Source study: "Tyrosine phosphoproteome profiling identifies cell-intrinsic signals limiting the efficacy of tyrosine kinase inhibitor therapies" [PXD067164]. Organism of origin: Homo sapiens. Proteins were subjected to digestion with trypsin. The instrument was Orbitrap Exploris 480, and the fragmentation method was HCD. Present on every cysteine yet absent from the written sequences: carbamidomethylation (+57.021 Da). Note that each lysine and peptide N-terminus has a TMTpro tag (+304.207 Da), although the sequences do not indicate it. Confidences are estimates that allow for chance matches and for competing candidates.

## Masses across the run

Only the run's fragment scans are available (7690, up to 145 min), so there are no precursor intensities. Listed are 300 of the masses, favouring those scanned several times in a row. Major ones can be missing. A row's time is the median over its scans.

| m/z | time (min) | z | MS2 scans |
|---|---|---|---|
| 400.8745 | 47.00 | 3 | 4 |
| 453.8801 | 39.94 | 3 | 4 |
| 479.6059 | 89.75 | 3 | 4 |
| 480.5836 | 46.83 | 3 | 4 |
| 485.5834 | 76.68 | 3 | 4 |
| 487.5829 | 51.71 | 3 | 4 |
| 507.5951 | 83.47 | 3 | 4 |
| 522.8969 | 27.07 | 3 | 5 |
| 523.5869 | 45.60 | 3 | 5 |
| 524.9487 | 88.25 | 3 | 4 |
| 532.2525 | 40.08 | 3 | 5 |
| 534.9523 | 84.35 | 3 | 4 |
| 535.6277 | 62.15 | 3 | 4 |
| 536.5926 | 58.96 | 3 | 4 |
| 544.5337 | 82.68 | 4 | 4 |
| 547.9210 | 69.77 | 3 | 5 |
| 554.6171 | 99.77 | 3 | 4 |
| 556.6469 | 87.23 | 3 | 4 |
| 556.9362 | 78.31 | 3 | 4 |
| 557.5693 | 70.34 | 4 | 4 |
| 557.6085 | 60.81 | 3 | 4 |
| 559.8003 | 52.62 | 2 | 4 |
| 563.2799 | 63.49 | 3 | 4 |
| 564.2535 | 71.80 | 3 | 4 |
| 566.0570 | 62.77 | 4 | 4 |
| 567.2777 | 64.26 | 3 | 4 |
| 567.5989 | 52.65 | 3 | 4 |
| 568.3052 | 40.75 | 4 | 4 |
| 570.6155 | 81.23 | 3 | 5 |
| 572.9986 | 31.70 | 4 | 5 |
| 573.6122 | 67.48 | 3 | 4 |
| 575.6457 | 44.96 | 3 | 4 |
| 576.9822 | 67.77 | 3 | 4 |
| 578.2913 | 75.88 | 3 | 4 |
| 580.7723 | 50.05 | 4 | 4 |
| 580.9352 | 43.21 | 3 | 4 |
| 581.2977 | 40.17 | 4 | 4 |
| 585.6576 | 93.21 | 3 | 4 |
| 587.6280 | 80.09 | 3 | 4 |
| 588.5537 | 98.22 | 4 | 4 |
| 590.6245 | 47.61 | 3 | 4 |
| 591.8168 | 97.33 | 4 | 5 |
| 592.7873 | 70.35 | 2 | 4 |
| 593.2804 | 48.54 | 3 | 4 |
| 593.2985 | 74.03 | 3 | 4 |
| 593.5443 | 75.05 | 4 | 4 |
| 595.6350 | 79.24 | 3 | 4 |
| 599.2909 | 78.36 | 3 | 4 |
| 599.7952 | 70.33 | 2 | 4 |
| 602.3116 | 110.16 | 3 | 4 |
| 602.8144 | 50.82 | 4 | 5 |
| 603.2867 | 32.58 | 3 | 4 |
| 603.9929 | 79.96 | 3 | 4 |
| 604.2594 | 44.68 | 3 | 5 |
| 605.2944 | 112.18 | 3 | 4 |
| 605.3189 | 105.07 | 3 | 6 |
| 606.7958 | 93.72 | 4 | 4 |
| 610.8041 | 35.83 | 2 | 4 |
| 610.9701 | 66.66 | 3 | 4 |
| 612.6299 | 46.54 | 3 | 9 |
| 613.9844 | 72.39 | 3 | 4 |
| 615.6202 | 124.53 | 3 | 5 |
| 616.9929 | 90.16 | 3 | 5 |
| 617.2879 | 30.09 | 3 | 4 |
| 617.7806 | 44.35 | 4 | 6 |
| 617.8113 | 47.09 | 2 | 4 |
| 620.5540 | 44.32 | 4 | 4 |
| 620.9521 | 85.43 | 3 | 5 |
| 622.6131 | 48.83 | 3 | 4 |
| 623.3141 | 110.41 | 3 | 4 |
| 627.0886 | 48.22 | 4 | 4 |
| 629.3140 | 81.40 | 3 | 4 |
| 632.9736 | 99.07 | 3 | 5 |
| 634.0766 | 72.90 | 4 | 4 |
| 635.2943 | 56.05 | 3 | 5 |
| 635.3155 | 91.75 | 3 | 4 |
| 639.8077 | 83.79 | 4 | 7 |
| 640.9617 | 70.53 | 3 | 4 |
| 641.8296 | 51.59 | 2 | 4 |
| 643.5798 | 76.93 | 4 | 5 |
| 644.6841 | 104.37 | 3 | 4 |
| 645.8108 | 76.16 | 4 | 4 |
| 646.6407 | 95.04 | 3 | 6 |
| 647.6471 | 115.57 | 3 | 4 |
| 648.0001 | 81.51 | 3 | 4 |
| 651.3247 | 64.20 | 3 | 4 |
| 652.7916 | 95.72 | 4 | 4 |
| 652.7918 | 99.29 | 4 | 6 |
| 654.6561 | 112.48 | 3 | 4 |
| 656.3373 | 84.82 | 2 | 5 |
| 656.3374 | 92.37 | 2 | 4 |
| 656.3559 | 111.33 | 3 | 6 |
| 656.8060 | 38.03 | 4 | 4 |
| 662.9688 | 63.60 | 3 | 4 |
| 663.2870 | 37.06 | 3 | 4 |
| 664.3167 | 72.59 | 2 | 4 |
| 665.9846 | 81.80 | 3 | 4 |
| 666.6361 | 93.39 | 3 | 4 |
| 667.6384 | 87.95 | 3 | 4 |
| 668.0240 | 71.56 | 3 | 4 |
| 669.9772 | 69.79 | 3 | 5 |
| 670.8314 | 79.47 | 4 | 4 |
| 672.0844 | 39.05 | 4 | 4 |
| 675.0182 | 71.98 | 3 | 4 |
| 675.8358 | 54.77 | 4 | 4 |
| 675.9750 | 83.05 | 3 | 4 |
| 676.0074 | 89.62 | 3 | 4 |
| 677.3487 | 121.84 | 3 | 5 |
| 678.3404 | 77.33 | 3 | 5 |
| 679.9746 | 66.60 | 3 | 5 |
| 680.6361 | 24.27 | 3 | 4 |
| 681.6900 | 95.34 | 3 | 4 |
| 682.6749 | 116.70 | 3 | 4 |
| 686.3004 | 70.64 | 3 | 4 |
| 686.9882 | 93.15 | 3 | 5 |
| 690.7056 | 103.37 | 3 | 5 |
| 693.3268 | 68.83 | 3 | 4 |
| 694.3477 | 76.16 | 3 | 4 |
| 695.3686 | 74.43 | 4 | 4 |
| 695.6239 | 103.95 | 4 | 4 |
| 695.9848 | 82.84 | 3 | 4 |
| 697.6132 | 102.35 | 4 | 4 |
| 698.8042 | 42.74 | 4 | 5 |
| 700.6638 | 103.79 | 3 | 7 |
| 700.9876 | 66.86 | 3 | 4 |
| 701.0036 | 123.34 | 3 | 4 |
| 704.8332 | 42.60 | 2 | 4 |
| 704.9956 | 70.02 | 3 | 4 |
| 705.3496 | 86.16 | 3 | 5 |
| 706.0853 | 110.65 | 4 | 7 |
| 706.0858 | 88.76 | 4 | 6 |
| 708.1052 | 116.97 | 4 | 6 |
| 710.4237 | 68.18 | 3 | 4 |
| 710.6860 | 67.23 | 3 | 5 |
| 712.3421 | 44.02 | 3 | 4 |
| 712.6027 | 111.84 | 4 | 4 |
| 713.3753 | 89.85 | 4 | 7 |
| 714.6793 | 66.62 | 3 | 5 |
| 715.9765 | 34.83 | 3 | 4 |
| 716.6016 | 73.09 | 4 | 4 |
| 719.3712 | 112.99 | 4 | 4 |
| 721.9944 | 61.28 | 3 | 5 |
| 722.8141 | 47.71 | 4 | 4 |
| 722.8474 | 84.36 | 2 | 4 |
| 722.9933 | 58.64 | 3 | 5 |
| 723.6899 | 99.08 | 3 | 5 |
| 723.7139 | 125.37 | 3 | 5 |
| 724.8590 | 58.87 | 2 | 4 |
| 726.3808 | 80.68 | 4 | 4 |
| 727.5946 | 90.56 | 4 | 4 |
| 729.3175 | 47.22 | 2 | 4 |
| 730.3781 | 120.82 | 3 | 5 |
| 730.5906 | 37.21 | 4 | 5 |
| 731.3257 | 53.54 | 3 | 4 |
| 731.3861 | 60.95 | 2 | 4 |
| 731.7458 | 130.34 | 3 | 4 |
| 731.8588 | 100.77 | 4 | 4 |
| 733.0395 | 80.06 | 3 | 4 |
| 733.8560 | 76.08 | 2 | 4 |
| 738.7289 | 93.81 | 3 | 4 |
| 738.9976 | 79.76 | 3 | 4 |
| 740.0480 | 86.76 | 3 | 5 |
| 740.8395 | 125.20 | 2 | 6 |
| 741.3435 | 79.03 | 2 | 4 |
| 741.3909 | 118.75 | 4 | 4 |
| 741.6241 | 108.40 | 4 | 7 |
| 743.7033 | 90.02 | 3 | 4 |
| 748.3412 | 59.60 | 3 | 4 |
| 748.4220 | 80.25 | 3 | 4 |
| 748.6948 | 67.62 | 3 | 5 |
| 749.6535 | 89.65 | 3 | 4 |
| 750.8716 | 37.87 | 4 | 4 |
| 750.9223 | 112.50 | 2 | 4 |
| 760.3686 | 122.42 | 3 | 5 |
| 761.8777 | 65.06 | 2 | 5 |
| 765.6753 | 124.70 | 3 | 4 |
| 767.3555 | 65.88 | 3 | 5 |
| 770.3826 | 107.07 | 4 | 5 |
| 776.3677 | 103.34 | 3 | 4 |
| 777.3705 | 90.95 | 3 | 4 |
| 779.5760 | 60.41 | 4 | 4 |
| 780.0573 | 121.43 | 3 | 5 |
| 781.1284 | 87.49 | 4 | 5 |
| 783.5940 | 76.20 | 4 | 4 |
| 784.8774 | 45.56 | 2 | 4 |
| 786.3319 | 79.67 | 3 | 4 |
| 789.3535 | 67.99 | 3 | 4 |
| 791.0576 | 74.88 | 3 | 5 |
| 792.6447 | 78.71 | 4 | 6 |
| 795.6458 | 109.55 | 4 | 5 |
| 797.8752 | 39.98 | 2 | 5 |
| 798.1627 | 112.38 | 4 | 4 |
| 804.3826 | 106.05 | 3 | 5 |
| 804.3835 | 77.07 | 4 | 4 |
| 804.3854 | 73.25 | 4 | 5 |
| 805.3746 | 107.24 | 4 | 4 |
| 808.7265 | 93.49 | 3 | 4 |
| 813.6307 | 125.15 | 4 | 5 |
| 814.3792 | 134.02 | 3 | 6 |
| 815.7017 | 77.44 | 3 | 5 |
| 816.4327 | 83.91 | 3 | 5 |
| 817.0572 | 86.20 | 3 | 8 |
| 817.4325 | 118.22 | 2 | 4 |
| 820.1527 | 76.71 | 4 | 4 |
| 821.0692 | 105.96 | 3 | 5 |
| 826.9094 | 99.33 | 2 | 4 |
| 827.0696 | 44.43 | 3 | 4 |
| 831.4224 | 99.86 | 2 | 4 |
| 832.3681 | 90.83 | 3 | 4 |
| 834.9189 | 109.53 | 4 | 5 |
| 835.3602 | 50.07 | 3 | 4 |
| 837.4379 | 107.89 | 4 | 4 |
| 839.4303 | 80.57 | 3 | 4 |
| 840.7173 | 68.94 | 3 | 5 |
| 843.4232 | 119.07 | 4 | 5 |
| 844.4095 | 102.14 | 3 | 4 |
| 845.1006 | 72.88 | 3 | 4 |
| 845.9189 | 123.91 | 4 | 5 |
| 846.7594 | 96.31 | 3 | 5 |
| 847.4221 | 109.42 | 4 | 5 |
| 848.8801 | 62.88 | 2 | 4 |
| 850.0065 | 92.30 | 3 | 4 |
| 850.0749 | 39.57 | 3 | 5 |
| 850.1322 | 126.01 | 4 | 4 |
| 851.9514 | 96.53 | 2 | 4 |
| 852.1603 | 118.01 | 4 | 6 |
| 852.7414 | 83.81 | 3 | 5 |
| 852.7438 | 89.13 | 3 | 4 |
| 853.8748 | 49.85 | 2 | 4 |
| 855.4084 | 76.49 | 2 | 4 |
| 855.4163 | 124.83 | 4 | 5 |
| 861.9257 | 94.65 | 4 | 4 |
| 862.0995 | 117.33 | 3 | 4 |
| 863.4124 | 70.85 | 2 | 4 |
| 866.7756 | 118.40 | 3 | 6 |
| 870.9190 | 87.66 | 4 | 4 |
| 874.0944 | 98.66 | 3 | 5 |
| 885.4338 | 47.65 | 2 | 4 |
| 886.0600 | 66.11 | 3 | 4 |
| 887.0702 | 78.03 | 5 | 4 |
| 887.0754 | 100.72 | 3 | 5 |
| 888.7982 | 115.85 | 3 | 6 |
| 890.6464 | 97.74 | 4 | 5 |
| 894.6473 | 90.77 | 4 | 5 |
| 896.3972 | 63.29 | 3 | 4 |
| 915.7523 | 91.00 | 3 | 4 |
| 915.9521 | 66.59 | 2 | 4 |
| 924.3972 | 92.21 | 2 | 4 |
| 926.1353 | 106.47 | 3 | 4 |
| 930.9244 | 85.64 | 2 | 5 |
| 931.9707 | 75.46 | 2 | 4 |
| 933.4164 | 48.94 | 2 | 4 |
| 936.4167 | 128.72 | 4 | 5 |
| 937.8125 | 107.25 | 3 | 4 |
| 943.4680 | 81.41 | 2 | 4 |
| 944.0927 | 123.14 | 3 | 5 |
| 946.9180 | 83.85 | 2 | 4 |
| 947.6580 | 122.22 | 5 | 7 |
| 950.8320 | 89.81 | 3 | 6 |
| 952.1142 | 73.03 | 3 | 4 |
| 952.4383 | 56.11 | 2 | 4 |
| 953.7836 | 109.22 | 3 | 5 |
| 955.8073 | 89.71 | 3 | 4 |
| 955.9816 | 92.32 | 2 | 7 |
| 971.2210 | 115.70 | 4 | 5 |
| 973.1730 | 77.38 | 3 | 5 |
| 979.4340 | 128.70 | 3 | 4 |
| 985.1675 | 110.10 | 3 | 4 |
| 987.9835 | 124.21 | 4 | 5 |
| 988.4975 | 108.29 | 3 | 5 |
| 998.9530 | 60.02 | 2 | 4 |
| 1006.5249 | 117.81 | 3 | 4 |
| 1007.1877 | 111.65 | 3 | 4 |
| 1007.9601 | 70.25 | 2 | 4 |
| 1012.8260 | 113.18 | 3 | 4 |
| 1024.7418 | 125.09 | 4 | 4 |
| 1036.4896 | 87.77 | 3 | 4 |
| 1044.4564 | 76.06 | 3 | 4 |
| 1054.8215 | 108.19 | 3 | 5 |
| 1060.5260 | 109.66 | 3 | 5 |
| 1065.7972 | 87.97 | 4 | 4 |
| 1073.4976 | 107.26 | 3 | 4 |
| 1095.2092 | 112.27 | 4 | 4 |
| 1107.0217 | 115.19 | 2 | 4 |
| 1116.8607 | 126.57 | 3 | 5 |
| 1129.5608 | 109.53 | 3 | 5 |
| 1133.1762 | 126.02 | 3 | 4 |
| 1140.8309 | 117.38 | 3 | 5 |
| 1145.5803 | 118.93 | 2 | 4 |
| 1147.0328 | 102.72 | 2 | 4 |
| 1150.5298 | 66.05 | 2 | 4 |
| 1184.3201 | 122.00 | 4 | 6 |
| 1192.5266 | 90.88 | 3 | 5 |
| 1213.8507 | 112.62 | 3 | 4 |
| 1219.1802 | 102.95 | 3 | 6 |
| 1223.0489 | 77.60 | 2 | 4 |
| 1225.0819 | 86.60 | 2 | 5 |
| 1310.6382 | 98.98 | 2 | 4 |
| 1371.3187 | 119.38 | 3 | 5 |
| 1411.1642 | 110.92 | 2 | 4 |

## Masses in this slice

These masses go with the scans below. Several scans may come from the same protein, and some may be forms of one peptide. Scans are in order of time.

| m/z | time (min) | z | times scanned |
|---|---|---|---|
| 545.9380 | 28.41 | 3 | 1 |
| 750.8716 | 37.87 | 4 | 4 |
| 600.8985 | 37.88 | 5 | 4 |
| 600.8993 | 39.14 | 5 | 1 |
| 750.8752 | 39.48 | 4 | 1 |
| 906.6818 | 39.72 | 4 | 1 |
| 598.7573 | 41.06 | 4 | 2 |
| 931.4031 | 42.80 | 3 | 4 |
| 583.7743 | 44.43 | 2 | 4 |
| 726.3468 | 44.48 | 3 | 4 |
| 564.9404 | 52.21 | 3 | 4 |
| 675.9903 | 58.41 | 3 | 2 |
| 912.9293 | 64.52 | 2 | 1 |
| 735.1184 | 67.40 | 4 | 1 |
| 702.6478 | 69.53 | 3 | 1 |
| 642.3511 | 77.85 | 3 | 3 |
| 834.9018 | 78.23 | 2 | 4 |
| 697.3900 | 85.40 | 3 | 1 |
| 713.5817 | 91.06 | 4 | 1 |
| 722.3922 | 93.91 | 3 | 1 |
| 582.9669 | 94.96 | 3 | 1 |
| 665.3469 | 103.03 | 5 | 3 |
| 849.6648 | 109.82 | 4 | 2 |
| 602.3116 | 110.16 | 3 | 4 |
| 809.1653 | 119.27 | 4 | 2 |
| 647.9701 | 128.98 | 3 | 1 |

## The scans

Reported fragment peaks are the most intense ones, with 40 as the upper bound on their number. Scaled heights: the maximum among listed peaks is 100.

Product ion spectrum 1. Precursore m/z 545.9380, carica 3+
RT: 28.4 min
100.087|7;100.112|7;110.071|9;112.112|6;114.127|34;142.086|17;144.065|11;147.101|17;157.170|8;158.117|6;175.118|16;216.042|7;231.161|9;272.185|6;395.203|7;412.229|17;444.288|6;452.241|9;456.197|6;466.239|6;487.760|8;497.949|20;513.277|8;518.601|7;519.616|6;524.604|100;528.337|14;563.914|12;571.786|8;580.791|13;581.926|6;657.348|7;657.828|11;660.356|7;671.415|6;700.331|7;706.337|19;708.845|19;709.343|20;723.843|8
Top candidate: RLNY(+79.97)QTPGM(+15.99)R [90%]
Protein: Receptor-type tyrosine-protein phosphatase F (PTPRF, P10586)
Ions assigned: 175.118 = y1; 231.161 = b1^2+; 466.239 = b4^2+; 580.791 = b6^2+; 657.828 = b8^2+; 412.229 = y4-CH4SO; 671.415 = b3-NH3; 571.786 = b6-H2O^2+; 513.277 = prec-H3PO4^3+; 524.604 = prec-CH4SO^3+; 216.042 = Imm-Y(ph)

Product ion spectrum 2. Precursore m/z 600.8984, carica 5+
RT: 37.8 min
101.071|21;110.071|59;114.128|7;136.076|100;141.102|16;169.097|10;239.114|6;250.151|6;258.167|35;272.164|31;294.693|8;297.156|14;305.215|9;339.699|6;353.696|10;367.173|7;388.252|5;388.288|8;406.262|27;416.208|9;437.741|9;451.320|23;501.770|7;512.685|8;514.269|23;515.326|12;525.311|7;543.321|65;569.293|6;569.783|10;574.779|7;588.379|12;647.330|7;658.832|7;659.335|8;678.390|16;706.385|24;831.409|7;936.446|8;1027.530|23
Top candidate: THYPAQQGEYQTHQPVY(+79.97)HK [99%]
Protein: BAG family molecular chaperone regulator 3 (BAG3, O95817)
Ions assigned: 451.320 = y1; 588.379 = y2; 294.693 = y2^2+; 831.409 = y3; 416.208 = y3^2+; 1027.530 = y5; 514.269 = y5^2+; 406.262 = b1; 543.321 = b2; 272.164 = b2^2+; 706.385 = b3; 353.696 = b3^2+; 437.741 = b5^2+; 501.770 = b6^2+; 658.832 = b9^2+; 569.783 = y6-NH3^2+; 525.311 = b2-H2O; 515.326 = a2; 678.390 = a3; 141.102 = internal PA-CO; 169.097 = internal PA; 239.114 = internal TH; 297.156 = internal PAQ; 367.173 = internal QTH; 101.071 = Imm-Q; 110.071 = Imm-H; 136.076 = Imm-Y; 305.215 = tag ion; 659.335 = b9^2+ isotope

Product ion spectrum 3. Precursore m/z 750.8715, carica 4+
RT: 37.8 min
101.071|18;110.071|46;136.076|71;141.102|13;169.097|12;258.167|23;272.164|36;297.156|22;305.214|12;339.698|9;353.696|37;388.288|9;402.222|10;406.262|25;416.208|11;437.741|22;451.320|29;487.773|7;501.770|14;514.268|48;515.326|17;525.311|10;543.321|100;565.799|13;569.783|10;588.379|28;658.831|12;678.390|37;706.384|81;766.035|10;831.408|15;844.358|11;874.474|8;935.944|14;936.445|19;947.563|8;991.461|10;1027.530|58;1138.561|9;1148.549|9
The same neutral mass as scan 2, in a different charge state and at about the same time. Recurring here: scan 2's b6^2+, b9^2+, y1, y2, y3, y3^2+, y5 and y5^2+.
Top candidate: THYPAQQGEYQTHQPVY(+79.97)HK [99%]
Protein: BAG family molecular chaperone regulator 3 (BAG3, O95817)
Ions assigned: 451.320 = y1; 588.379 = y2; 831.408 = y3; 416.208 = y3^2+; 1027.530 = y5; 514.268 = y5^2+; 935.944 = y12^2+; 406.262 = b1; 543.321 = b2; 272.164 = b2^2+; 706.384 = b3; 353.696 = b3^2+; 402.222 = b4^2+; 874.474 = b5; 437.741 = b5^2+; 501.770 = b6^2+; 565.799 = b7^2+; 658.831 = b9^2+; 1138.561 = y6-NH3; 569.783 = y6-NH3^2+; 991.461 = y13-NH3^2+; 525.311 = b2-H2O; 515.326 = a2; 678.390 = a3; 141.102 = internal PA-CO; 169.097 = internal PA; 297.156 = internal PAQ; 101.071 = Imm-Q; 110.071 = Imm-H; 136.076 = Imm-Y; 305.214 = tag ion; 936.445 = y12^2+ isotope

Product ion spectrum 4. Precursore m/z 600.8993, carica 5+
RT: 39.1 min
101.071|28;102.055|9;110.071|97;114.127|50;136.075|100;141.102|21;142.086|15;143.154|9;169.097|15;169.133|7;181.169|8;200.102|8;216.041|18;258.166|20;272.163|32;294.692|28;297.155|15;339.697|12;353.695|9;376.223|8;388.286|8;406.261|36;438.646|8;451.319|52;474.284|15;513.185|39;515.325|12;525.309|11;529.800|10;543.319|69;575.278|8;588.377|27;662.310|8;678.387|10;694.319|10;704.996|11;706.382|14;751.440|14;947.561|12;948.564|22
The same neutral mass as scan 3, at another charge. A modification may sit on another residue here, which would move the fragments between the two sites. The peaks in common include scan 3's b1, b2, b2^2+, b3, b3^2+, y1 and y2.
Top candidate: THYPAQQGEY(+79.97)QTHQPVYHK [80%]; alternatively THYPAQQGEYQT(+79.97)HQPVYHK [10%]
The site of the modification is ambiguous.
Protein: BAG family molecular chaperone regulator 3 (BAG3, O95817)
Ions assigned under the best match: 451.319 = y1; 588.377 = y2; 294.692 = y2^2+; 751.440 = y3; 376.223 = y3^2+; 947.561 = y5; 474.284 = y5^2+; 406.261 = b1; 543.319 = b2; 272.163 = b2^2+; 706.382 = b3; 353.695 = b3^2+; 529.800 = y6-NH3^2+; 525.309 = b2-H2O; 515.325 = a2; 678.387 = a3; 141.102 = internal PA-CO; 169.097 = internal PA; 200.102 = internal AQ; 297.155 = internal PAQ; 101.071 = Imm-Q; 102.055 = Imm-E; 110.071 = Imm-H; 136.075 = Imm-Y; 216.041 = Imm-Y(ph)

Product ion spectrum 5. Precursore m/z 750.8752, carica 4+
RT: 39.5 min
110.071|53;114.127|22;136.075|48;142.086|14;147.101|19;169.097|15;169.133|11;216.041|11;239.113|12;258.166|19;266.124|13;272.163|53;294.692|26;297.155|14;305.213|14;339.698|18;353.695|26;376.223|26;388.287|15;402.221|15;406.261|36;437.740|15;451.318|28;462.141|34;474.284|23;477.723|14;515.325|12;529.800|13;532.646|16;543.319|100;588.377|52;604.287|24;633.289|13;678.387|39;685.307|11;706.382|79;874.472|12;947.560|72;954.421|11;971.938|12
Same precursor as scan 3, but 2 min later. A modification may sit on another residue here, which would move the fragments between the two sites. The peaks in common include that scan's b2^2+, b3, b3^2+, b4^2+, b5, b5^2+, y1 and y2.
Top candidate: THYPAQQGEY(+79.97)QTHQPVYHK [80%]; alternatively THYPAQQGEYQT(+79.97)HQPVYHK [15%]
The site of the modification is ambiguous.
Protein: BAG family molecular chaperone regulator 3 (BAG3, O95817)
Ions assigned under the best match: 451.318 = y1; 588.377 = y2; 294.692 = y2^2+; 376.223 = y3^2+; 947.560 = y5; 474.284 = y5^2+; 406.261 = b1; 543.319 = b2; 272.163 = b2^2+; 706.382 = b3; 353.695 = b3^2+; 402.221 = b4^2+; 874.472 = b5; 437.740 = b5^2+; 685.307 = b14^3+; 529.800 = y6-NH3^2+; 954.421 = b13-H2O^2+; 515.325 = a2; 678.387 = a3; 169.097 = internal PA; 239.113 = internal TH; 266.124 = internal HQ; 297.155 = internal PAQ; 110.071 = Imm-H; 136.075 = Imm-Y; 216.041 = Imm-Y(ph); 305.213 = tag ion

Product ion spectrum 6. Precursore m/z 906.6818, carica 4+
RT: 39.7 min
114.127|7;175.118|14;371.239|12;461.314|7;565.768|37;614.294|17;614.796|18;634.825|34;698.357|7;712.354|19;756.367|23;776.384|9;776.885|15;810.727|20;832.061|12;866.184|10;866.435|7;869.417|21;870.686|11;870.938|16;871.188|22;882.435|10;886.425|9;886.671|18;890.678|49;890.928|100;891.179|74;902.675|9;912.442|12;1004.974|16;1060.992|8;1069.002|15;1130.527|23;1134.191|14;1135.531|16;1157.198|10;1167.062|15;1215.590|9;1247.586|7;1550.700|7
Top candidate: RPQY(+79.97)SNPPVQGEVM(+15.99)EGADNQGAGEQGRPVR [90%]
Protein: Y-box-binding protein 1 (YBX1, P67809)
Ions assigned: 175.118 = y1; 371.239 = y3; 634.825 = y12^2+; 756.367 = y15^2+; 1247.586 = y24^2+; 832.061 = y24^3+; 461.314 = b1; 1130.527 = b6; 565.768 = b6^2+; 614.294 = b7^2+; 712.354 = b9^2+; 776.384 = b10^2+; 869.417 = b12^2+; 1215.590 = y24-CH4SO^2+; 890.678 = prec-CH4SO^4+; 614.796 = b7^2+ isotope; 776.885 = b10^2+ isotope; 890.928 = prec-CH4SO^4+ isotope; 891.179 = prec-CH4SO^4+ 2nd isotope

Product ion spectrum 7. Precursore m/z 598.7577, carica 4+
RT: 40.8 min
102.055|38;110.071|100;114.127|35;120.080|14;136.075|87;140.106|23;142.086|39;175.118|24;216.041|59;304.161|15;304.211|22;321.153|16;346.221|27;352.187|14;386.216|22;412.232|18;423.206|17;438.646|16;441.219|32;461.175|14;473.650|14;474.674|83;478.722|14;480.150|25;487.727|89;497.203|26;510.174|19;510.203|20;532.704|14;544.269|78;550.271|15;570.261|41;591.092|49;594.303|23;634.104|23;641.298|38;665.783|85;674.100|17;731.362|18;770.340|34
Top candidate: DSSHNELY(+79.97)YEEAEHER [90%]; alternatively DSSHNELYY(+79.97)EEAEHER [5%]
The site of the modification is ambiguous.
Protein: Vang-like protein 1 (VANGL1, Q8TAA9)
Ions assigned under the best match: 175.118 = y1; 304.161 = y2; 441.219 = y3; 570.261 = y4; 641.298 = y5; 321.153 = y5^2+; 770.340 = y6; 594.303 = b3; 731.362 = b4; 423.206 = b5^2+; 487.727 = b6^2+; 544.269 = b7^2+; 665.783 = b8^2+; 478.722 = b6-H2O^2+; 102.055 = Imm-E; 110.071 = Imm-H; 136.075 = Imm-Y; 216.041 = Imm-Y(ph)

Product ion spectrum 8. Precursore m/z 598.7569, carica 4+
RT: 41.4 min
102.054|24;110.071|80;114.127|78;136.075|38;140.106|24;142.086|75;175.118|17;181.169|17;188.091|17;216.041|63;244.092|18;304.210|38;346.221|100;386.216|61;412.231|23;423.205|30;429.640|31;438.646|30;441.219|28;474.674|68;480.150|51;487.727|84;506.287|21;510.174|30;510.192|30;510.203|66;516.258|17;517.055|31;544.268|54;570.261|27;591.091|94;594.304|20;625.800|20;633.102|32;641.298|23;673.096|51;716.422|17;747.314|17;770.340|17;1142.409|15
Same precursor as scan 7. A modification may sit on another residue here, which would move the fragments between the two sites. The peaks in common include scan 7's b5^2+, b6^2+, b7^2+, y1, y3, y4, y5 and y6.
Top candidate: DSSHNELYY(+79.97)EEAEHER [98%]
Protein: Vang-like protein 1 (VANGL1, Q8TAA9)
Ions assigned: 175.118 = y1; 441.219 = y3; 570.261 = y4; 641.298 = y5; 770.340 = y6; 1142.409 = y8; 594.304 = b3; 423.205 = b5^2+; 487.727 = b6^2+; 544.268 = b7^2+; 625.800 = b8^2+; 747.314 = b9^2+; 102.054 = Imm-E; 110.071 = Imm-H; 136.075 = Imm-Y; 216.041 = Imm-Y(ph)

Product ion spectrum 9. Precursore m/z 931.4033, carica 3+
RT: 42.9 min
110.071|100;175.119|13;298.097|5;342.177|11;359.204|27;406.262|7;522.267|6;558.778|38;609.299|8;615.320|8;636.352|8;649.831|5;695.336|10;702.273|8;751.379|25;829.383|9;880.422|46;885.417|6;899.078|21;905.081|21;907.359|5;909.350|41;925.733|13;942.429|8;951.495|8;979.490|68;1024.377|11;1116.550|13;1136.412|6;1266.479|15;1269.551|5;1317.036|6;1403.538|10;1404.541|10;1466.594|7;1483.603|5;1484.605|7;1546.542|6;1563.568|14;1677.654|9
Top candidate: TTEDEVHICHNQDGY(+79.97)SYPSR [98%]
Protein: Low-density lipoprotein receptor (LDLR, P01130)
Ions assigned: 175.119 = y1; 359.204 = y3; 522.267 = y4; 609.299 = y5; 909.350 = y7; 1024.377 = y8; 1266.479 = y10; 1403.538 = y11; 702.273 = y11^2+; 1563.568 = y12; 907.359 = y14^2+; 406.262 = b1; 636.352 = b3; 751.379 = b4; 880.422 = b5; 979.490 = b6; 1116.550 = b7; 558.778 = b7^2+; 615.320 = b8^2+; 695.336 = b9^2+; 942.429 = b13^2+; 342.177 = y3-NH3; 1546.542 = y12-NH3; 951.495 = a6; 925.733 = prec-NH3^3+; 298.097 = internal CH; 110.071 = Imm-H; 1404.541 = y11 isotope

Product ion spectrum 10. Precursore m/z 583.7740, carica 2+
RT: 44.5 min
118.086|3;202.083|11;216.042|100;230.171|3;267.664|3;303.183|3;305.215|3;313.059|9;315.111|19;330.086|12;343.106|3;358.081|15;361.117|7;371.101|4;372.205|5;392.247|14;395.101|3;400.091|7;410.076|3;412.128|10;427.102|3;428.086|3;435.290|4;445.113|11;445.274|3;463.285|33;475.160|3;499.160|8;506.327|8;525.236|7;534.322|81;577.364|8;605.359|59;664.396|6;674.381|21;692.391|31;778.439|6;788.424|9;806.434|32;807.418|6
Top candidate: SAAASNY(+79.97)V [99%]
Protein: Claudin-4 (CLDN4, O14493)
Ions assigned: 118.086 = y1; 361.117 = y2; 475.160 = y3; 392.247 = b1; 463.285 = b2; 534.322 = b3; 605.359 = b4; 692.391 = b5; 806.434 = b6; 343.106 = y2-H2O; 445.274 = b2-H2O; 674.381 = b5-H2O; 788.424 = b6-H2O; 435.290 = a2; 506.327 = a3; 577.364 = a4; 664.396 = a5; 778.439 = a6; 202.083 = internal SN; 330.086 = internal NY(+79.97)-CO; 358.081 = internal NY(+79.97); 427.102 = internal SNY(+79.97)-H2O; 445.113 = internal SNY(+79.97); 216.042 = Imm-Y(ph); 305.215 = tag ion

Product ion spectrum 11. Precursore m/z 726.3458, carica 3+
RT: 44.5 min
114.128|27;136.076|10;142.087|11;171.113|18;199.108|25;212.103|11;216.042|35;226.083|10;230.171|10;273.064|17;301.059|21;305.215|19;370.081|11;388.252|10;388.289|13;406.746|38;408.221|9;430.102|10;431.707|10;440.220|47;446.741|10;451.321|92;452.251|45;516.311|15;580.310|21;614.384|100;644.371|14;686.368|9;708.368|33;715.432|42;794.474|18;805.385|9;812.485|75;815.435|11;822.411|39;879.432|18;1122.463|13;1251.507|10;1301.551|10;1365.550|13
Top candidate: M(+15.99)QQNGY(+79.97)ENPTYK [99%]
Protein: Amyloid-beta precursor protein (APP, P05067)
Ions assigned: 451.321 = y1; 614.384 = y2; 715.432 = y3; 812.485 = y4; 406.746 = y4^2+; 452.251 = b1; 580.310 = b2; 708.368 = b3; 822.411 = b4; 879.432 = b5; 1122.463 = b6; 1251.507 = b7; 1365.550 = b8; 794.474 = y4-H2O; 516.311 = b2-CH4SO; 644.371 = b3-CH4SO; 805.385 = b4-NH3; 815.435 = b5-CH4SO; 1301.551 = b8-CH4SO; 171.113 = internal PT-CO; 199.108 = internal PT; 212.103 = internal NP; 273.064 = internal GY(+79.97)-CO; 301.059 = internal GY(+79.97); 430.102 = internal GY(+79.97)E; 136.076 = Imm-Y; 216.042 = Imm-Y(ph); 305.215 = tag ion

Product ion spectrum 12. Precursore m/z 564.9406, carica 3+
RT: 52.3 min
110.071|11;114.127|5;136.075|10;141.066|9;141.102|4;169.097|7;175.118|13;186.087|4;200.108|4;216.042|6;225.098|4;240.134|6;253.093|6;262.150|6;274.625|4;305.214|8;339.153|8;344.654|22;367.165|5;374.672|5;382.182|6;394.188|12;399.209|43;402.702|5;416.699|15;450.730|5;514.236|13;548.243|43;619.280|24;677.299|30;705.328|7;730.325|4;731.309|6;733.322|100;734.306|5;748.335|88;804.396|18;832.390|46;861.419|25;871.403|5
Top candidate: Y(+79.97)ANVIAYDHSR [99%]
Protein: Receptor-type tyrosine-protein phosphatase F (PTPRF, P10586) (or a close relative)
Ions assigned: 175.118 = y1; 262.150 = y2; 399.209 = y3; 200.108 = y3^2+; 514.236 = y4; 677.299 = y5; 339.153 = y5^2+; 748.335 = y6; 374.672 = y6^2+; 861.419 = y7; 548.243 = b1; 619.280 = b2; 733.322 = b3; 832.390 = b4; 382.182 = y3-NH3; 730.325 = y6-H2O; 731.309 = y6-NH3; 705.328 = a3; 804.396 = a4; 186.087 = internal AN; 225.098 = internal HS; 253.093 = internal DH; 110.071 = Imm-H; 136.075 = Imm-Y; 216.042 = Imm-Y(ph); 305.214 = tag ion

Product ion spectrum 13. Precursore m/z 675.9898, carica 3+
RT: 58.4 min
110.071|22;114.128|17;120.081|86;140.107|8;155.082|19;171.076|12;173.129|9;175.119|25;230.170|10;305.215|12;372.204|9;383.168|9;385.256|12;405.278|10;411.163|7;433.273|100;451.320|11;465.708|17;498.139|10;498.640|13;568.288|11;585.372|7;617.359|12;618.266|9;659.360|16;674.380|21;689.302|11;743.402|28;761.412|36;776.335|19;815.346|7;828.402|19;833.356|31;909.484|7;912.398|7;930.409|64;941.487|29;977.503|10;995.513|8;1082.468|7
Top candidate: QPSGSFSTPGSATY(+79.97)VR [99%]
Protein: Signal-induced proliferation-associated 1-like protein 3 (SIPA1L3, O60292)
Ions assigned: 175.119 = y1; 618.266 = y4; 689.302 = y5; 776.335 = y6; 833.356 = y7; 930.409 = y8; 465.708 = y8^2+; 433.273 = b1; 617.359 = b3; 674.380 = b4; 761.412 = b5; 995.513 = b7; 815.346 = y7-H2O; 912.398 = y8-H2O; 743.402 = b5-H2O; 977.503 = b7-H2O; 405.278 = a1; 155.082 = internal PG; 120.081 = Imm-F; 305.215 = tag ion

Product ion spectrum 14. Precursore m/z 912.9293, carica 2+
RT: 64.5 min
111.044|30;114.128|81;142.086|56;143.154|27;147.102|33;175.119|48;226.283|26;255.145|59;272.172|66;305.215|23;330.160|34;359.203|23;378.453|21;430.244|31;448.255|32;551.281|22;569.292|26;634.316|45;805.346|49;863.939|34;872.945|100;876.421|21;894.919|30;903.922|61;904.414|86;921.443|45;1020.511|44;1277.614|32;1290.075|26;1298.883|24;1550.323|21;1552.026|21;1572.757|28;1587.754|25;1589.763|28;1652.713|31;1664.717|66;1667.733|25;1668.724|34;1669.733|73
Top candidate: Y(+79.97)QEVWTSSTSPR [99%]
Protein: Inactive tyrosine-protein kinase PEAK1 (PEAK1, Q9H792)
Ions assigned: 175.119 = y1; 272.172 = y2; 359.203 = y3; 634.316 = y6; 921.443 = y8; 1020.511 = y9; 1277.614 = y11; 805.346 = b3; 904.414 = b4; 255.145 = y2-NH3; 876.421 = a4; 863.939 = prec-H3PO4^2+; 903.922 = prec-H2O^2+; 305.215 = tag ion

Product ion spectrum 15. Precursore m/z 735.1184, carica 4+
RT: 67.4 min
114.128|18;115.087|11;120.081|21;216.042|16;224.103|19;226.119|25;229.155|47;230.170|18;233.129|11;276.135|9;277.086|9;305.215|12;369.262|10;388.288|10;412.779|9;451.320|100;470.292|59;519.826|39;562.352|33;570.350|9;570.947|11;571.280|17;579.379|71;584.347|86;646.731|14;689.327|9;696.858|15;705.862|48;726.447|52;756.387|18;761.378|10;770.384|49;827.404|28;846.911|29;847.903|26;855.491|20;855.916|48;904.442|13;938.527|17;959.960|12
Top candidate: KSDVEY(+79.97)ENGPQM(+15.99)EFQK [99%]
Protein: Sickle tail protein homolog (KIAA1217, Q5T5P2)
Ions assigned: 451.320 = y1; 579.379 = y2; 726.447 = y3; 855.491 = y4; 369.262 = b1^2+; 412.779 = b2^2+; 470.292 = b3^2+; 519.826 = b4^2+; 584.347 = b5^2+; 705.862 = b6^2+; 770.384 = b7^2+; 827.404 = b8^2+; 855.916 = b9^2+; 904.442 = b10^2+; 562.352 = y2-NH3; 938.527 = y5-CH4SO; 696.858 = b6-H2O^2+; 761.378 = b7-H2O^2+; 846.911 = b9-H2O^2+; 959.960 = b11-NH3^2+; 226.119 = internal PQ; 276.135 = internal FQ; 277.086 = internal M(+15.99)E; 120.081 = Imm-F; 216.042 = Imm-Y(ph); 305.215 = tag ion

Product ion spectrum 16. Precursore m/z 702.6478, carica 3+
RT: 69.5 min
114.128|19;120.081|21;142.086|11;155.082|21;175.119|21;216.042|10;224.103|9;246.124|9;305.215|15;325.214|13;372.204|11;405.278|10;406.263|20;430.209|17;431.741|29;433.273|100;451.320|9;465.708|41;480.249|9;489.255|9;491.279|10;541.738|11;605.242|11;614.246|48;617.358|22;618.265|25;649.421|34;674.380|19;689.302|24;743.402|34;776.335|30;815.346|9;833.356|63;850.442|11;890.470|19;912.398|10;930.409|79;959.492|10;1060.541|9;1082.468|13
Relative to scan 13, the neutral mass is about 79.97 Da heavier. The peaks in common include that scan's b4, y1, y4, y5, y6, y7, y8 and y8^2+.
Top candidate: QPSGS(+79.97)FSTPGSATY(+79.97)VR [90%]
Protein: Signal-induced proliferation-associated 1-like protein 3 (SIPA1L3, O60292)
Ions assigned: 175.119 = y1; 618.265 = y4; 689.302 = y5; 776.335 = y6; 833.356 = y7; 930.409 = y8; 465.708 = y8^2+; 433.273 = b1; 617.358 = b3; 674.380 = b4; 815.346 = y7-H2O; 912.398 = y8-H2O; 743.402 = b5-H3PO4; 890.470 = b6-H3PO4; 405.278 = a1; 155.082 = internal PG; 120.081 = Imm-F; 216.042 = Imm-Y(ph); 305.215 = tag ion

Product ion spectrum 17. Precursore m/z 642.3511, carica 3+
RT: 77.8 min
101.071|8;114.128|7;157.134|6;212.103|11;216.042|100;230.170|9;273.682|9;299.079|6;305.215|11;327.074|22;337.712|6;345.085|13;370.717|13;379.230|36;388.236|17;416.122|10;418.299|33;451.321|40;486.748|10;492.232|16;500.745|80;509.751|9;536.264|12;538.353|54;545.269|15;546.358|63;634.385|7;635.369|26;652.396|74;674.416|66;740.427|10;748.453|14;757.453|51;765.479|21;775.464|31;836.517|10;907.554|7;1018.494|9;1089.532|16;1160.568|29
Top candidate: LQQTY(+79.97)AALNSK [99%]
Protein: Ras GTPase-activating-like protein IQGAP1 (IQGAP1, P46940)
Ions assigned: 451.321 = y1; 538.353 = y2; 652.396 = y3; 765.479 = y4; 836.517 = y5; 907.554 = y6; 418.299 = b1; 546.358 = b2; 674.416 = b3; 775.464 = b4; 1018.494 = b5; 1089.532 = b6; 1160.568 = b7; 634.385 = y3-H2O; 635.369 = y3-NH3; 748.453 = y4-NH3; 757.453 = b4-H2O; 327.074 = internal TY(+79.97)-H2O; 345.085 = internal TY(+79.97); 416.122 = internal TY(+79.97)A; 101.071 = Imm-Q; 216.042 = Imm-Y(ph); 305.215 = tag ion

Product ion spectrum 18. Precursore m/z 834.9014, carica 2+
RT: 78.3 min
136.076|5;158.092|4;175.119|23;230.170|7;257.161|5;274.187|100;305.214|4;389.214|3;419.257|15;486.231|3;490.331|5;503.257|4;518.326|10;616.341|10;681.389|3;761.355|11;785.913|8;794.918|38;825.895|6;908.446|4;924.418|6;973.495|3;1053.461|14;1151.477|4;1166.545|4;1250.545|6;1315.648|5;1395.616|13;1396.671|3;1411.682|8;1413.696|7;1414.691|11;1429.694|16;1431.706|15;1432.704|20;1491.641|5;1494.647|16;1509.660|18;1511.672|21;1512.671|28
Top candidate: NVY(+79.97)YELNDVR [95%]
Protein: Sickle tail protein homolog (KIAA1217, Q5T5P2)
Ions assigned: 175.119 = y1; 274.187 = y2; 389.214 = y3; 503.257 = y4; 616.341 = y5; 908.446 = y7; 1151.477 = y8; 1250.545 = y9; 419.257 = b1; 518.326 = b2; 761.355 = b3; 924.418 = b4; 1053.461 = b5; 1166.545 = b6; 1395.616 = b8; 158.092 = y1-NH3; 257.161 = y2-NH3; 486.231 = y4-NH3; 490.331 = a2; 785.913 = prec-H3PO4^2+; 825.895 = prec-H2O^2+; 136.076 = Imm-Y; 305.214 = tag ion

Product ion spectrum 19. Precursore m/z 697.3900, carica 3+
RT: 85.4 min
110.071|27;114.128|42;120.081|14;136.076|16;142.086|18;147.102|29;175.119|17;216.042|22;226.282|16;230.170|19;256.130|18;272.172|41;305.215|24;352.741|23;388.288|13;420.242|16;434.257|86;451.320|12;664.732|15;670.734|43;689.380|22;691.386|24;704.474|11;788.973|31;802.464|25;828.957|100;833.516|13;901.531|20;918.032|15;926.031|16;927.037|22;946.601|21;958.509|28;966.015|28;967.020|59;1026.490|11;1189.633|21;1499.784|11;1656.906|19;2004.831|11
Top candidate: EPGTLVY(+79.97)IEKPR [99%]
Protein: Sickle tail protein homolog (KIAA1217, Q5T5P2)
Ions assigned: 175.119 = y1; 272.172 = y2; 704.474 = y3; 352.741 = y3^2+; 833.516 = y4; 946.601 = y5; 1189.633 = y6; 1656.906 = y11; 828.957 = y11^2+; 434.257 = b1; 689.380 = b4; 802.464 = b5; 901.531 = b6; 664.732 = prec-H3PO4^3+; 691.386 = prec-H2O^3+; 256.130 = internal PGT; 136.076 = Imm-Y; 216.042 = Imm-Y(ph); 305.215 = tag ion

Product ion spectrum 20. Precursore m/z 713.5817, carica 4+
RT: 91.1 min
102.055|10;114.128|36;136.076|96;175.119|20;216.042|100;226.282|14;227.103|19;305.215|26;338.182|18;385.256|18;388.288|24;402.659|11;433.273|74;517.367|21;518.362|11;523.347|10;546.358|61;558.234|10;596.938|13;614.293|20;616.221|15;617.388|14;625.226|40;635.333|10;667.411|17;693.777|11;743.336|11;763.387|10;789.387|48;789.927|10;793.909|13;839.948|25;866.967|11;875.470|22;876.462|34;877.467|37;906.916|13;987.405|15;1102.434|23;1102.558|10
Top candidate: QIY(+79.97)YSDKYDDEEFEYR [98%]
Protein: Cyclin-dependent kinases regulatory subunit 1 (CKS1B, P61024)
Ions assigned: 175.119 = y1; 338.182 = y2; 614.293 = y4; 743.336 = y5; 987.405 = y7; 1102.434 = y8; 906.916 = y11^2+; 433.273 = b1; 546.358 = b2; 789.387 = b3; 793.909 = b7^2+; 518.362 = a2; 102.055 = Imm-E; 136.076 = Imm-Y; 216.042 = Imm-Y(ph); 305.215 = tag ion

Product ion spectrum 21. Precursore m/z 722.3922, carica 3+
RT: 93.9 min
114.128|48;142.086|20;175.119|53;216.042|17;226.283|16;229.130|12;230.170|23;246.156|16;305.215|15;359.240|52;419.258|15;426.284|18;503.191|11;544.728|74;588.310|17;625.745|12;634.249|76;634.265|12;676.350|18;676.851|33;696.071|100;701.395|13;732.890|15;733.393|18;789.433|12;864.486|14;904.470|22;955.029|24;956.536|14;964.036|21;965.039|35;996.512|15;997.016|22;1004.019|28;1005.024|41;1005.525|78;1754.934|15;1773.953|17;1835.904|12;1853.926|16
Top candidate: NKY(+79.97)QELINDIAR [99%]
Protein: Ras GTPase-activating-like protein IQGAP1 (IQGAP1, P46940)
Ions assigned: 175.119 = y1; 246.156 = y2; 359.240 = y3; 588.310 = y5; 701.395 = y6; 419.258 = b1; 426.284 = b2^2+; 676.350 = b5^2+; 732.890 = b6^2+; 789.433 = b7^2+; 229.130 = y2-NH3; 216.042 = Imm-Y(ph); 305.215 = tag ion; 733.393 = b6^2+ isotope

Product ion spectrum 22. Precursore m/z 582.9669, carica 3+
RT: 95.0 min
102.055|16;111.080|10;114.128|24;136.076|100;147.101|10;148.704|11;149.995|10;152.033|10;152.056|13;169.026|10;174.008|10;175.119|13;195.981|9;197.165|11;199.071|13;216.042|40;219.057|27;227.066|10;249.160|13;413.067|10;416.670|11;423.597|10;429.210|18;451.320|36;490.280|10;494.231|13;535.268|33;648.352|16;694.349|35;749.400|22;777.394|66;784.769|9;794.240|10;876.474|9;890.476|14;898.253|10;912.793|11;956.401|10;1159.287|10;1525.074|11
Top candidate: DDLELYY(+79.97)K [95%]
Protein: Conserved oligomeric Golgi complex subunit 2 (COG2, Q14746)
Ions assigned: 451.320 = y1; 694.349 = y2; 429.210 = y3^2+; 535.268 = b2; 648.352 = b3; 777.394 = b4; 890.476 = b5; 749.400 = a4; 102.055 = Imm-E; 136.076 = Imm-Y; 216.042 = Imm-Y(ph)

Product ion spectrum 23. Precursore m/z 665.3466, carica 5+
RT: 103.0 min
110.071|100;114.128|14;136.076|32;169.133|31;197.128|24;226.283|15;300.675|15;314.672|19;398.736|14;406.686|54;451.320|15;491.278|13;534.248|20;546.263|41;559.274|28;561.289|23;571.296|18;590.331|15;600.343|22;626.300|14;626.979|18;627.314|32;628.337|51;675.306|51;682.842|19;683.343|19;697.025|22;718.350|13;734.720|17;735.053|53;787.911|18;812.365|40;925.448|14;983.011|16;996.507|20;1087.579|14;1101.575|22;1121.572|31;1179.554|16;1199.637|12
Top candidate: EGHPVY(+79.97)PQLRPGYIPIPVLHEGAENR [75%]; alternatively EGHPVYPQLRPGY(+79.97)IPIPVLHEGAENR [10%]
The site of the modification is ambiguous.
Protein: BAG family molecular chaperone regulator 3 (BAG3, O95817)
Ions assigned under the best match: 546.263 = y5; 675.306 = y6; 812.365 = y7; 406.686 = y7^2+; 925.448 = y8; 1121.572 = y10; 561.289 = y10^2+; 491.278 = b2; 628.337 = b3; 314.672 = b3^2+; 534.248 = b6^2+; 626.979 = b13^3+; 996.507 = b14^2+; 697.025 = b15^3+; 1101.575 = b16^2+; 734.720 = b16^3+; 1199.637 = b18^2+; 600.343 = a3; 169.133 = internal PV-CO; 197.128 = internal PV; 110.071 = Imm-H; 136.076 = Imm-Y; 627.314 = b13^3+ isotope

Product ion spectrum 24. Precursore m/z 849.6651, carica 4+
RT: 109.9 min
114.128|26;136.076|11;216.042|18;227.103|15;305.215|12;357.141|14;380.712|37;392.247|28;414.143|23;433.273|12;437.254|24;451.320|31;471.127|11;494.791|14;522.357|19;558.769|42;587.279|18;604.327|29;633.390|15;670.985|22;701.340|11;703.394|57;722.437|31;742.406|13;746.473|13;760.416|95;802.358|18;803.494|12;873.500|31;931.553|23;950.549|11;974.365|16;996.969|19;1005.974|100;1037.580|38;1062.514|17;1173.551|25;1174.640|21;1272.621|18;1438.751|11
Top candidate: SPDVGLY(+79.97)GVIPECGETYHSDLAEAK [99%]
Protein: Ras GTPase-activating-like protein IQGAP1 (IQGAP1, P46940)
Ions assigned: 451.320 = y1; 522.357 = y2; 722.437 = y4; 950.549 = y6; 1037.580 = y7; 1174.640 = y8; 1438.751 = y10; 1005.974 = y15^2+; 670.985 = y15^3+; 1062.514 = y16^2+; 392.247 = b1; 604.327 = b3; 703.394 = b4; 760.416 = b5; 873.500 = b6; 1173.551 = b8; 1272.621 = b9; 633.390 = y3-H2O; 996.969 = y15-H2O^2+; 742.406 = b5-H2O; 227.103 = internal PE; 414.143 = internal GLY(+79.97); 136.076 = Imm-Y; 216.042 = Imm-Y(ph); 305.215 = tag ion

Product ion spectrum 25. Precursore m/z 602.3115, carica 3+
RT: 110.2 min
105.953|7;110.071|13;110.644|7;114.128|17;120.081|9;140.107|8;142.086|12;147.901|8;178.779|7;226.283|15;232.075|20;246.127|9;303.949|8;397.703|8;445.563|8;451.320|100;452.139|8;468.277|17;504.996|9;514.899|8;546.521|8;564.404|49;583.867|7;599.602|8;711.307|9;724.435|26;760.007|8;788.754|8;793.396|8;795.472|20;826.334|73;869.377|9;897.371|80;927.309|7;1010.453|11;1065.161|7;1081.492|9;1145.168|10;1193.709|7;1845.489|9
Top candidate: YY(+79.97)DAIACLK [98%]
Protein: AH receptor-interacting protein (AIP, O00170)
Ions assigned: 451.320 = y1; 564.404 = y2; 724.435 = y3; 795.472 = y4; 468.277 = b1; 711.307 = b2; 826.334 = b3; 897.371 = b4; 1010.453 = b5; 1081.492 = b6; 869.377 = a4; 232.075 = internal AC

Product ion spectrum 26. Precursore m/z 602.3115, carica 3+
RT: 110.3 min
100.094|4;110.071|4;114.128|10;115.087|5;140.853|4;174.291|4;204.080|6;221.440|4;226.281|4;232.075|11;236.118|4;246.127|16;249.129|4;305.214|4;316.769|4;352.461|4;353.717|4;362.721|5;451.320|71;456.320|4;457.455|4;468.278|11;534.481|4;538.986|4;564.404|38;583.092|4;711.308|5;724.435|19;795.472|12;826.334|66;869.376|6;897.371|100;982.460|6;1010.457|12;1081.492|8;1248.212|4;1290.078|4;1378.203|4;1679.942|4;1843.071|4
Same precursor as scan 25 and at about the same time. Recurring here: scan 25's b3, b4, b5, b6, y1, y2, y3 and y4.
Top candidate: YY(+79.97)DAIACLK [95%]
Protein: AH receptor-interacting protein (AIP, O00170)
Ions assigned: 451.320 = y1; 564.404 = y2; 724.435 = y3; 362.721 = y3^2+; 795.472 = y4; 468.278 = b1; 711.308 = b2; 826.334 = b3; 897.371 = b4; 1010.457 = b5; 1081.492 = b6; 869.376 = a4; 982.460 = a5; 204.080 = internal AC-CO; 232.075 = internal AC; 305.214 = tag ion

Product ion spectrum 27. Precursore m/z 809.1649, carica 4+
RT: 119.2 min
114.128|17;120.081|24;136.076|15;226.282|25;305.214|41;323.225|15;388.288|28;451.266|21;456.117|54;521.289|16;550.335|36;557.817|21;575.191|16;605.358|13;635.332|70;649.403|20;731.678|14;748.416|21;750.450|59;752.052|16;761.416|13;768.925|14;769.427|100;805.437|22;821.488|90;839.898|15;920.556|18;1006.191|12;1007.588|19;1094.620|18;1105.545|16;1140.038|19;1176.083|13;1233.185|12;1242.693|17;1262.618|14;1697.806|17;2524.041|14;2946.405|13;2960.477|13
Top candidate: SENLGQGDKPDY(+79.97)FSSVATVVYLR [98%]
Protein: Replication protein A 70 kDa DNA-binding subunit (RPA1, P27694)
Ions assigned: 451.266 = y3; 550.335 = y4; 649.403 = y5; 750.450 = y6; 821.488 = y7; 920.556 = y8; 1007.588 = y9; 1094.620 = y10; 521.289 = b2; 635.332 = b3; 748.416 = b4; 805.437 = b5; 1105.545 = b8; 769.427 = b9^2+; 839.898 = y14-H2O^2+; 456.117 = internal PDY(+79.97); 605.358 = internal GDK; 120.081 = Imm-F; 136.076 = Imm-Y; 305.214 = tag ion

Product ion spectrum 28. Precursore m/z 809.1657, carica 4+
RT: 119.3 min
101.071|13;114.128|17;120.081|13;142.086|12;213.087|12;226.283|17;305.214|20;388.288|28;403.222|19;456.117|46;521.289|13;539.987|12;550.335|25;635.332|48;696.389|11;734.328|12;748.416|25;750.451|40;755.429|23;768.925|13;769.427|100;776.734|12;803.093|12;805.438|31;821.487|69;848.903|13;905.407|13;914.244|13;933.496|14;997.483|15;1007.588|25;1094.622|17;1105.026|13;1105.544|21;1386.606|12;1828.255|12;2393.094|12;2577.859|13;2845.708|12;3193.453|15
The same precursor as scan 27 and at about the same time. Recurring here: that scan's b5, b8, b9^2+, y4, y6, y7, y9 and y10.
Top candidate: SENLGQGDKPDY(+79.97)FSSVATVVYLR [99%]
Protein: Replication protein A 70 kDa DNA-binding subunit (RPA1, P27694)
Ions assigned: 550.335 = y4; 750.451 = y6; 821.487 = y7; 1007.588 = y9; 1094.622 = y10; 848.903 = y14^2+; 521.289 = b2; 635.332 = b3; 748.416 = b4; 805.438 = b5; 933.496 = b6; 1105.544 = b8; 769.427 = b9^2+; 1105.026 = b14-H2O^2+; 213.087 = internal PD; 456.117 = internal PDY(+79.97); 101.071 = Imm-Q; 120.081 = Imm-F; 305.214 = tag ion

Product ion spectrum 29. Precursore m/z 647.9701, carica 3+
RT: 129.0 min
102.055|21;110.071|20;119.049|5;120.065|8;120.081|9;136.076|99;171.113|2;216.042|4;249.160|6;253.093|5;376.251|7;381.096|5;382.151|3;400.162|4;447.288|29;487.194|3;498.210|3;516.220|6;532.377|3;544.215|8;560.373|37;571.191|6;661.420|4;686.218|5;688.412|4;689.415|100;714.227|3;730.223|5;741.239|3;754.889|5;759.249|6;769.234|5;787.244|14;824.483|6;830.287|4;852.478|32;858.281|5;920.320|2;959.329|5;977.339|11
Top candidate: AALEYLGSFDHY(+79.97)AT [99%]
Protein: Receptor-type tyrosine-protein phosphatase F (PTPRF, P10586) (or a close relative)
Ions assigned: 120.065 = y1; 571.191 = y4; 686.218 = y5; 920.320 = y7; 977.339 = y8; 376.251 = b1; 447.288 = b2; 560.373 = b3; 689.415 = b4; 852.478 = b5; 754.889 = b11^2+; 102.055 = y1-H2O; 959.329 = y8-H2O; 532.377 = a3; 661.420 = a4; 824.483 = a5; 171.113 = internal LG; 253.093 = internal DH; 381.096 = internal HY(+79.97); 400.162 = internal FDH; 487.194 = internal SFDH; 110.071 = Imm-H; 120.081 = Imm-F; 136.076 = Imm-Y; 216.042 = Imm-Y(ph)

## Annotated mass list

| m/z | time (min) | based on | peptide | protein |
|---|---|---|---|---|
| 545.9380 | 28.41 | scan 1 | RLNY(+79.97)QTPGM(+15.99)R | PTPRF |
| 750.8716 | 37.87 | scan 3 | THYPAQQGEYQTHQPVY(+79.97)HK | BAG3 |
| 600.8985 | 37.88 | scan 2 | THYPAQQGEYQTHQPVY(+79.97)HK | BAG3 |
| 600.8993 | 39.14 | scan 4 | THYPAQQGEY(+79.97)QTHQPVYHK (site uncertain) | BAG3 |
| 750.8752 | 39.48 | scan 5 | THYPAQQGEY(+79.97)QTHQPVYHK (site uncertain) | BAG3 |
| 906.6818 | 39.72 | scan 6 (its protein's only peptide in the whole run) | RPQY(+79.97)SNPPVQGEVM(+15.99)EGADNQGAGEQGRPVR | YBX1 (rests on one peptide) |
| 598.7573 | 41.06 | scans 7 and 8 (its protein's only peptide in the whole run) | DSSHNELYY(+79.97)EEAEHER | VANGL1 (rests on one peptide) |
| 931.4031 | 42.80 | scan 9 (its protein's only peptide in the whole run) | TTEDEVHICHNQDGY(+79.97)SYPSR | LDLR (rests on one peptide) |
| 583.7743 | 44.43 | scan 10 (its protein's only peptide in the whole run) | SAAASNY(+79.97)V | CLDN4 (rests on one peptide) |
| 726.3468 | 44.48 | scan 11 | M(+15.99)QQNGY(+79.97)ENPTYK | APP |
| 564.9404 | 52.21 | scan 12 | Y(+79.97)ANVIAYDHSR | PTPRF (or a close relative) |
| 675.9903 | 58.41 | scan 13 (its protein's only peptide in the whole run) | QPSGSFSTPGSATY(+79.97)VR | SIPA1L3 (rests on one peptide) |
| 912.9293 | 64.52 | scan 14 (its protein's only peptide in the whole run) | Y(+79.97)QEVWTSSTSPR | PEAK1 (rests on one peptide) |
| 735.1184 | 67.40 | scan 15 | KSDVEY(+79.97)ENGPQM(+15.99)EFQK | KIAA1217 |
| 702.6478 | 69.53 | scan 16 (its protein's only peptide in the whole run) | QPSGS(+79.97)FSTPGSATY(+79.97)VR | SIPA1L3 (rests on one peptide) |
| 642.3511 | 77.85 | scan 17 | LQQTY(+79.97)AALNSK | IQGAP1 |
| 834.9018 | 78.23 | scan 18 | NVY(+79.97)YELNDVR | KIAA1217 |
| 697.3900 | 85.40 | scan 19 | EPGTLVY(+79.97)IEKPR | KIAA1217 |
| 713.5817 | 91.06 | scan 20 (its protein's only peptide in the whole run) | QIY(+79.97)YSDKYDDEEFEYR | CKS1B (rests on one peptide) |
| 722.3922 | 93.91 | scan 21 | NKY(+79.97)QELINDIAR | IQGAP1 |
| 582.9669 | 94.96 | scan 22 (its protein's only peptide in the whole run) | DDLELYY(+79.97)K | COG2 (rests on one peptide) |
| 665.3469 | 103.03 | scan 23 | EGHPVY(+79.97)PQLRPGYIPIPVLHEGAENR (site uncertain) | BAG3 |
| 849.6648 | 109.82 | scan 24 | SPDVGLY(+79.97)GVIPECGETYHSDLAEAK | IQGAP1 |
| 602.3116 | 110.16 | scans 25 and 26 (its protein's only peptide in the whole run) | YY(+79.97)DAIACLK | AIP (rests on one peptide) |
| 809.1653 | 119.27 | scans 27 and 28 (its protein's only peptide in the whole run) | SENLGQGDKPDY(+79.97)FSSVATVVYLR | RPA1 (rests on one peptide) |
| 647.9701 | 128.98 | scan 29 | AALEYLGSFDHY(+79.97)AT | PTPRF (or a close relative) |

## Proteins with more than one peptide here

- Scans 1, 12 and 29: 3 peptides of Receptor-type tyrosine-protein phosphatase F (PTPRF, P10586). These scans cover residues 1318-1327, 1381-1391 and 1894-1907 of its 1907 residues. 2 of the peptides could also come from a close relative.
- Scans 2, 3, 4, 5 and 23: 2 peptides of BAG family molecular chaperone regulator 3 (BAG3, O95817). These scans cover residues 81-106 and 231-249 of its 575 residues.
- Scans 15, 18 and 19: 3 peptides of Sickle tail protein homolog (KIAA1217, Q5T5P2). These scans cover residues 242-251, 514-525 and 1189-1204 of its 1943 residues.
- Scans 17, 21 and 24: 3 peptides of Ras GTPase-activating-like protein IQGAP1 (IQGAP1, P46940). These scans cover residues 648-672, 1476-1487 and 1506-1516 of its 1657 residues.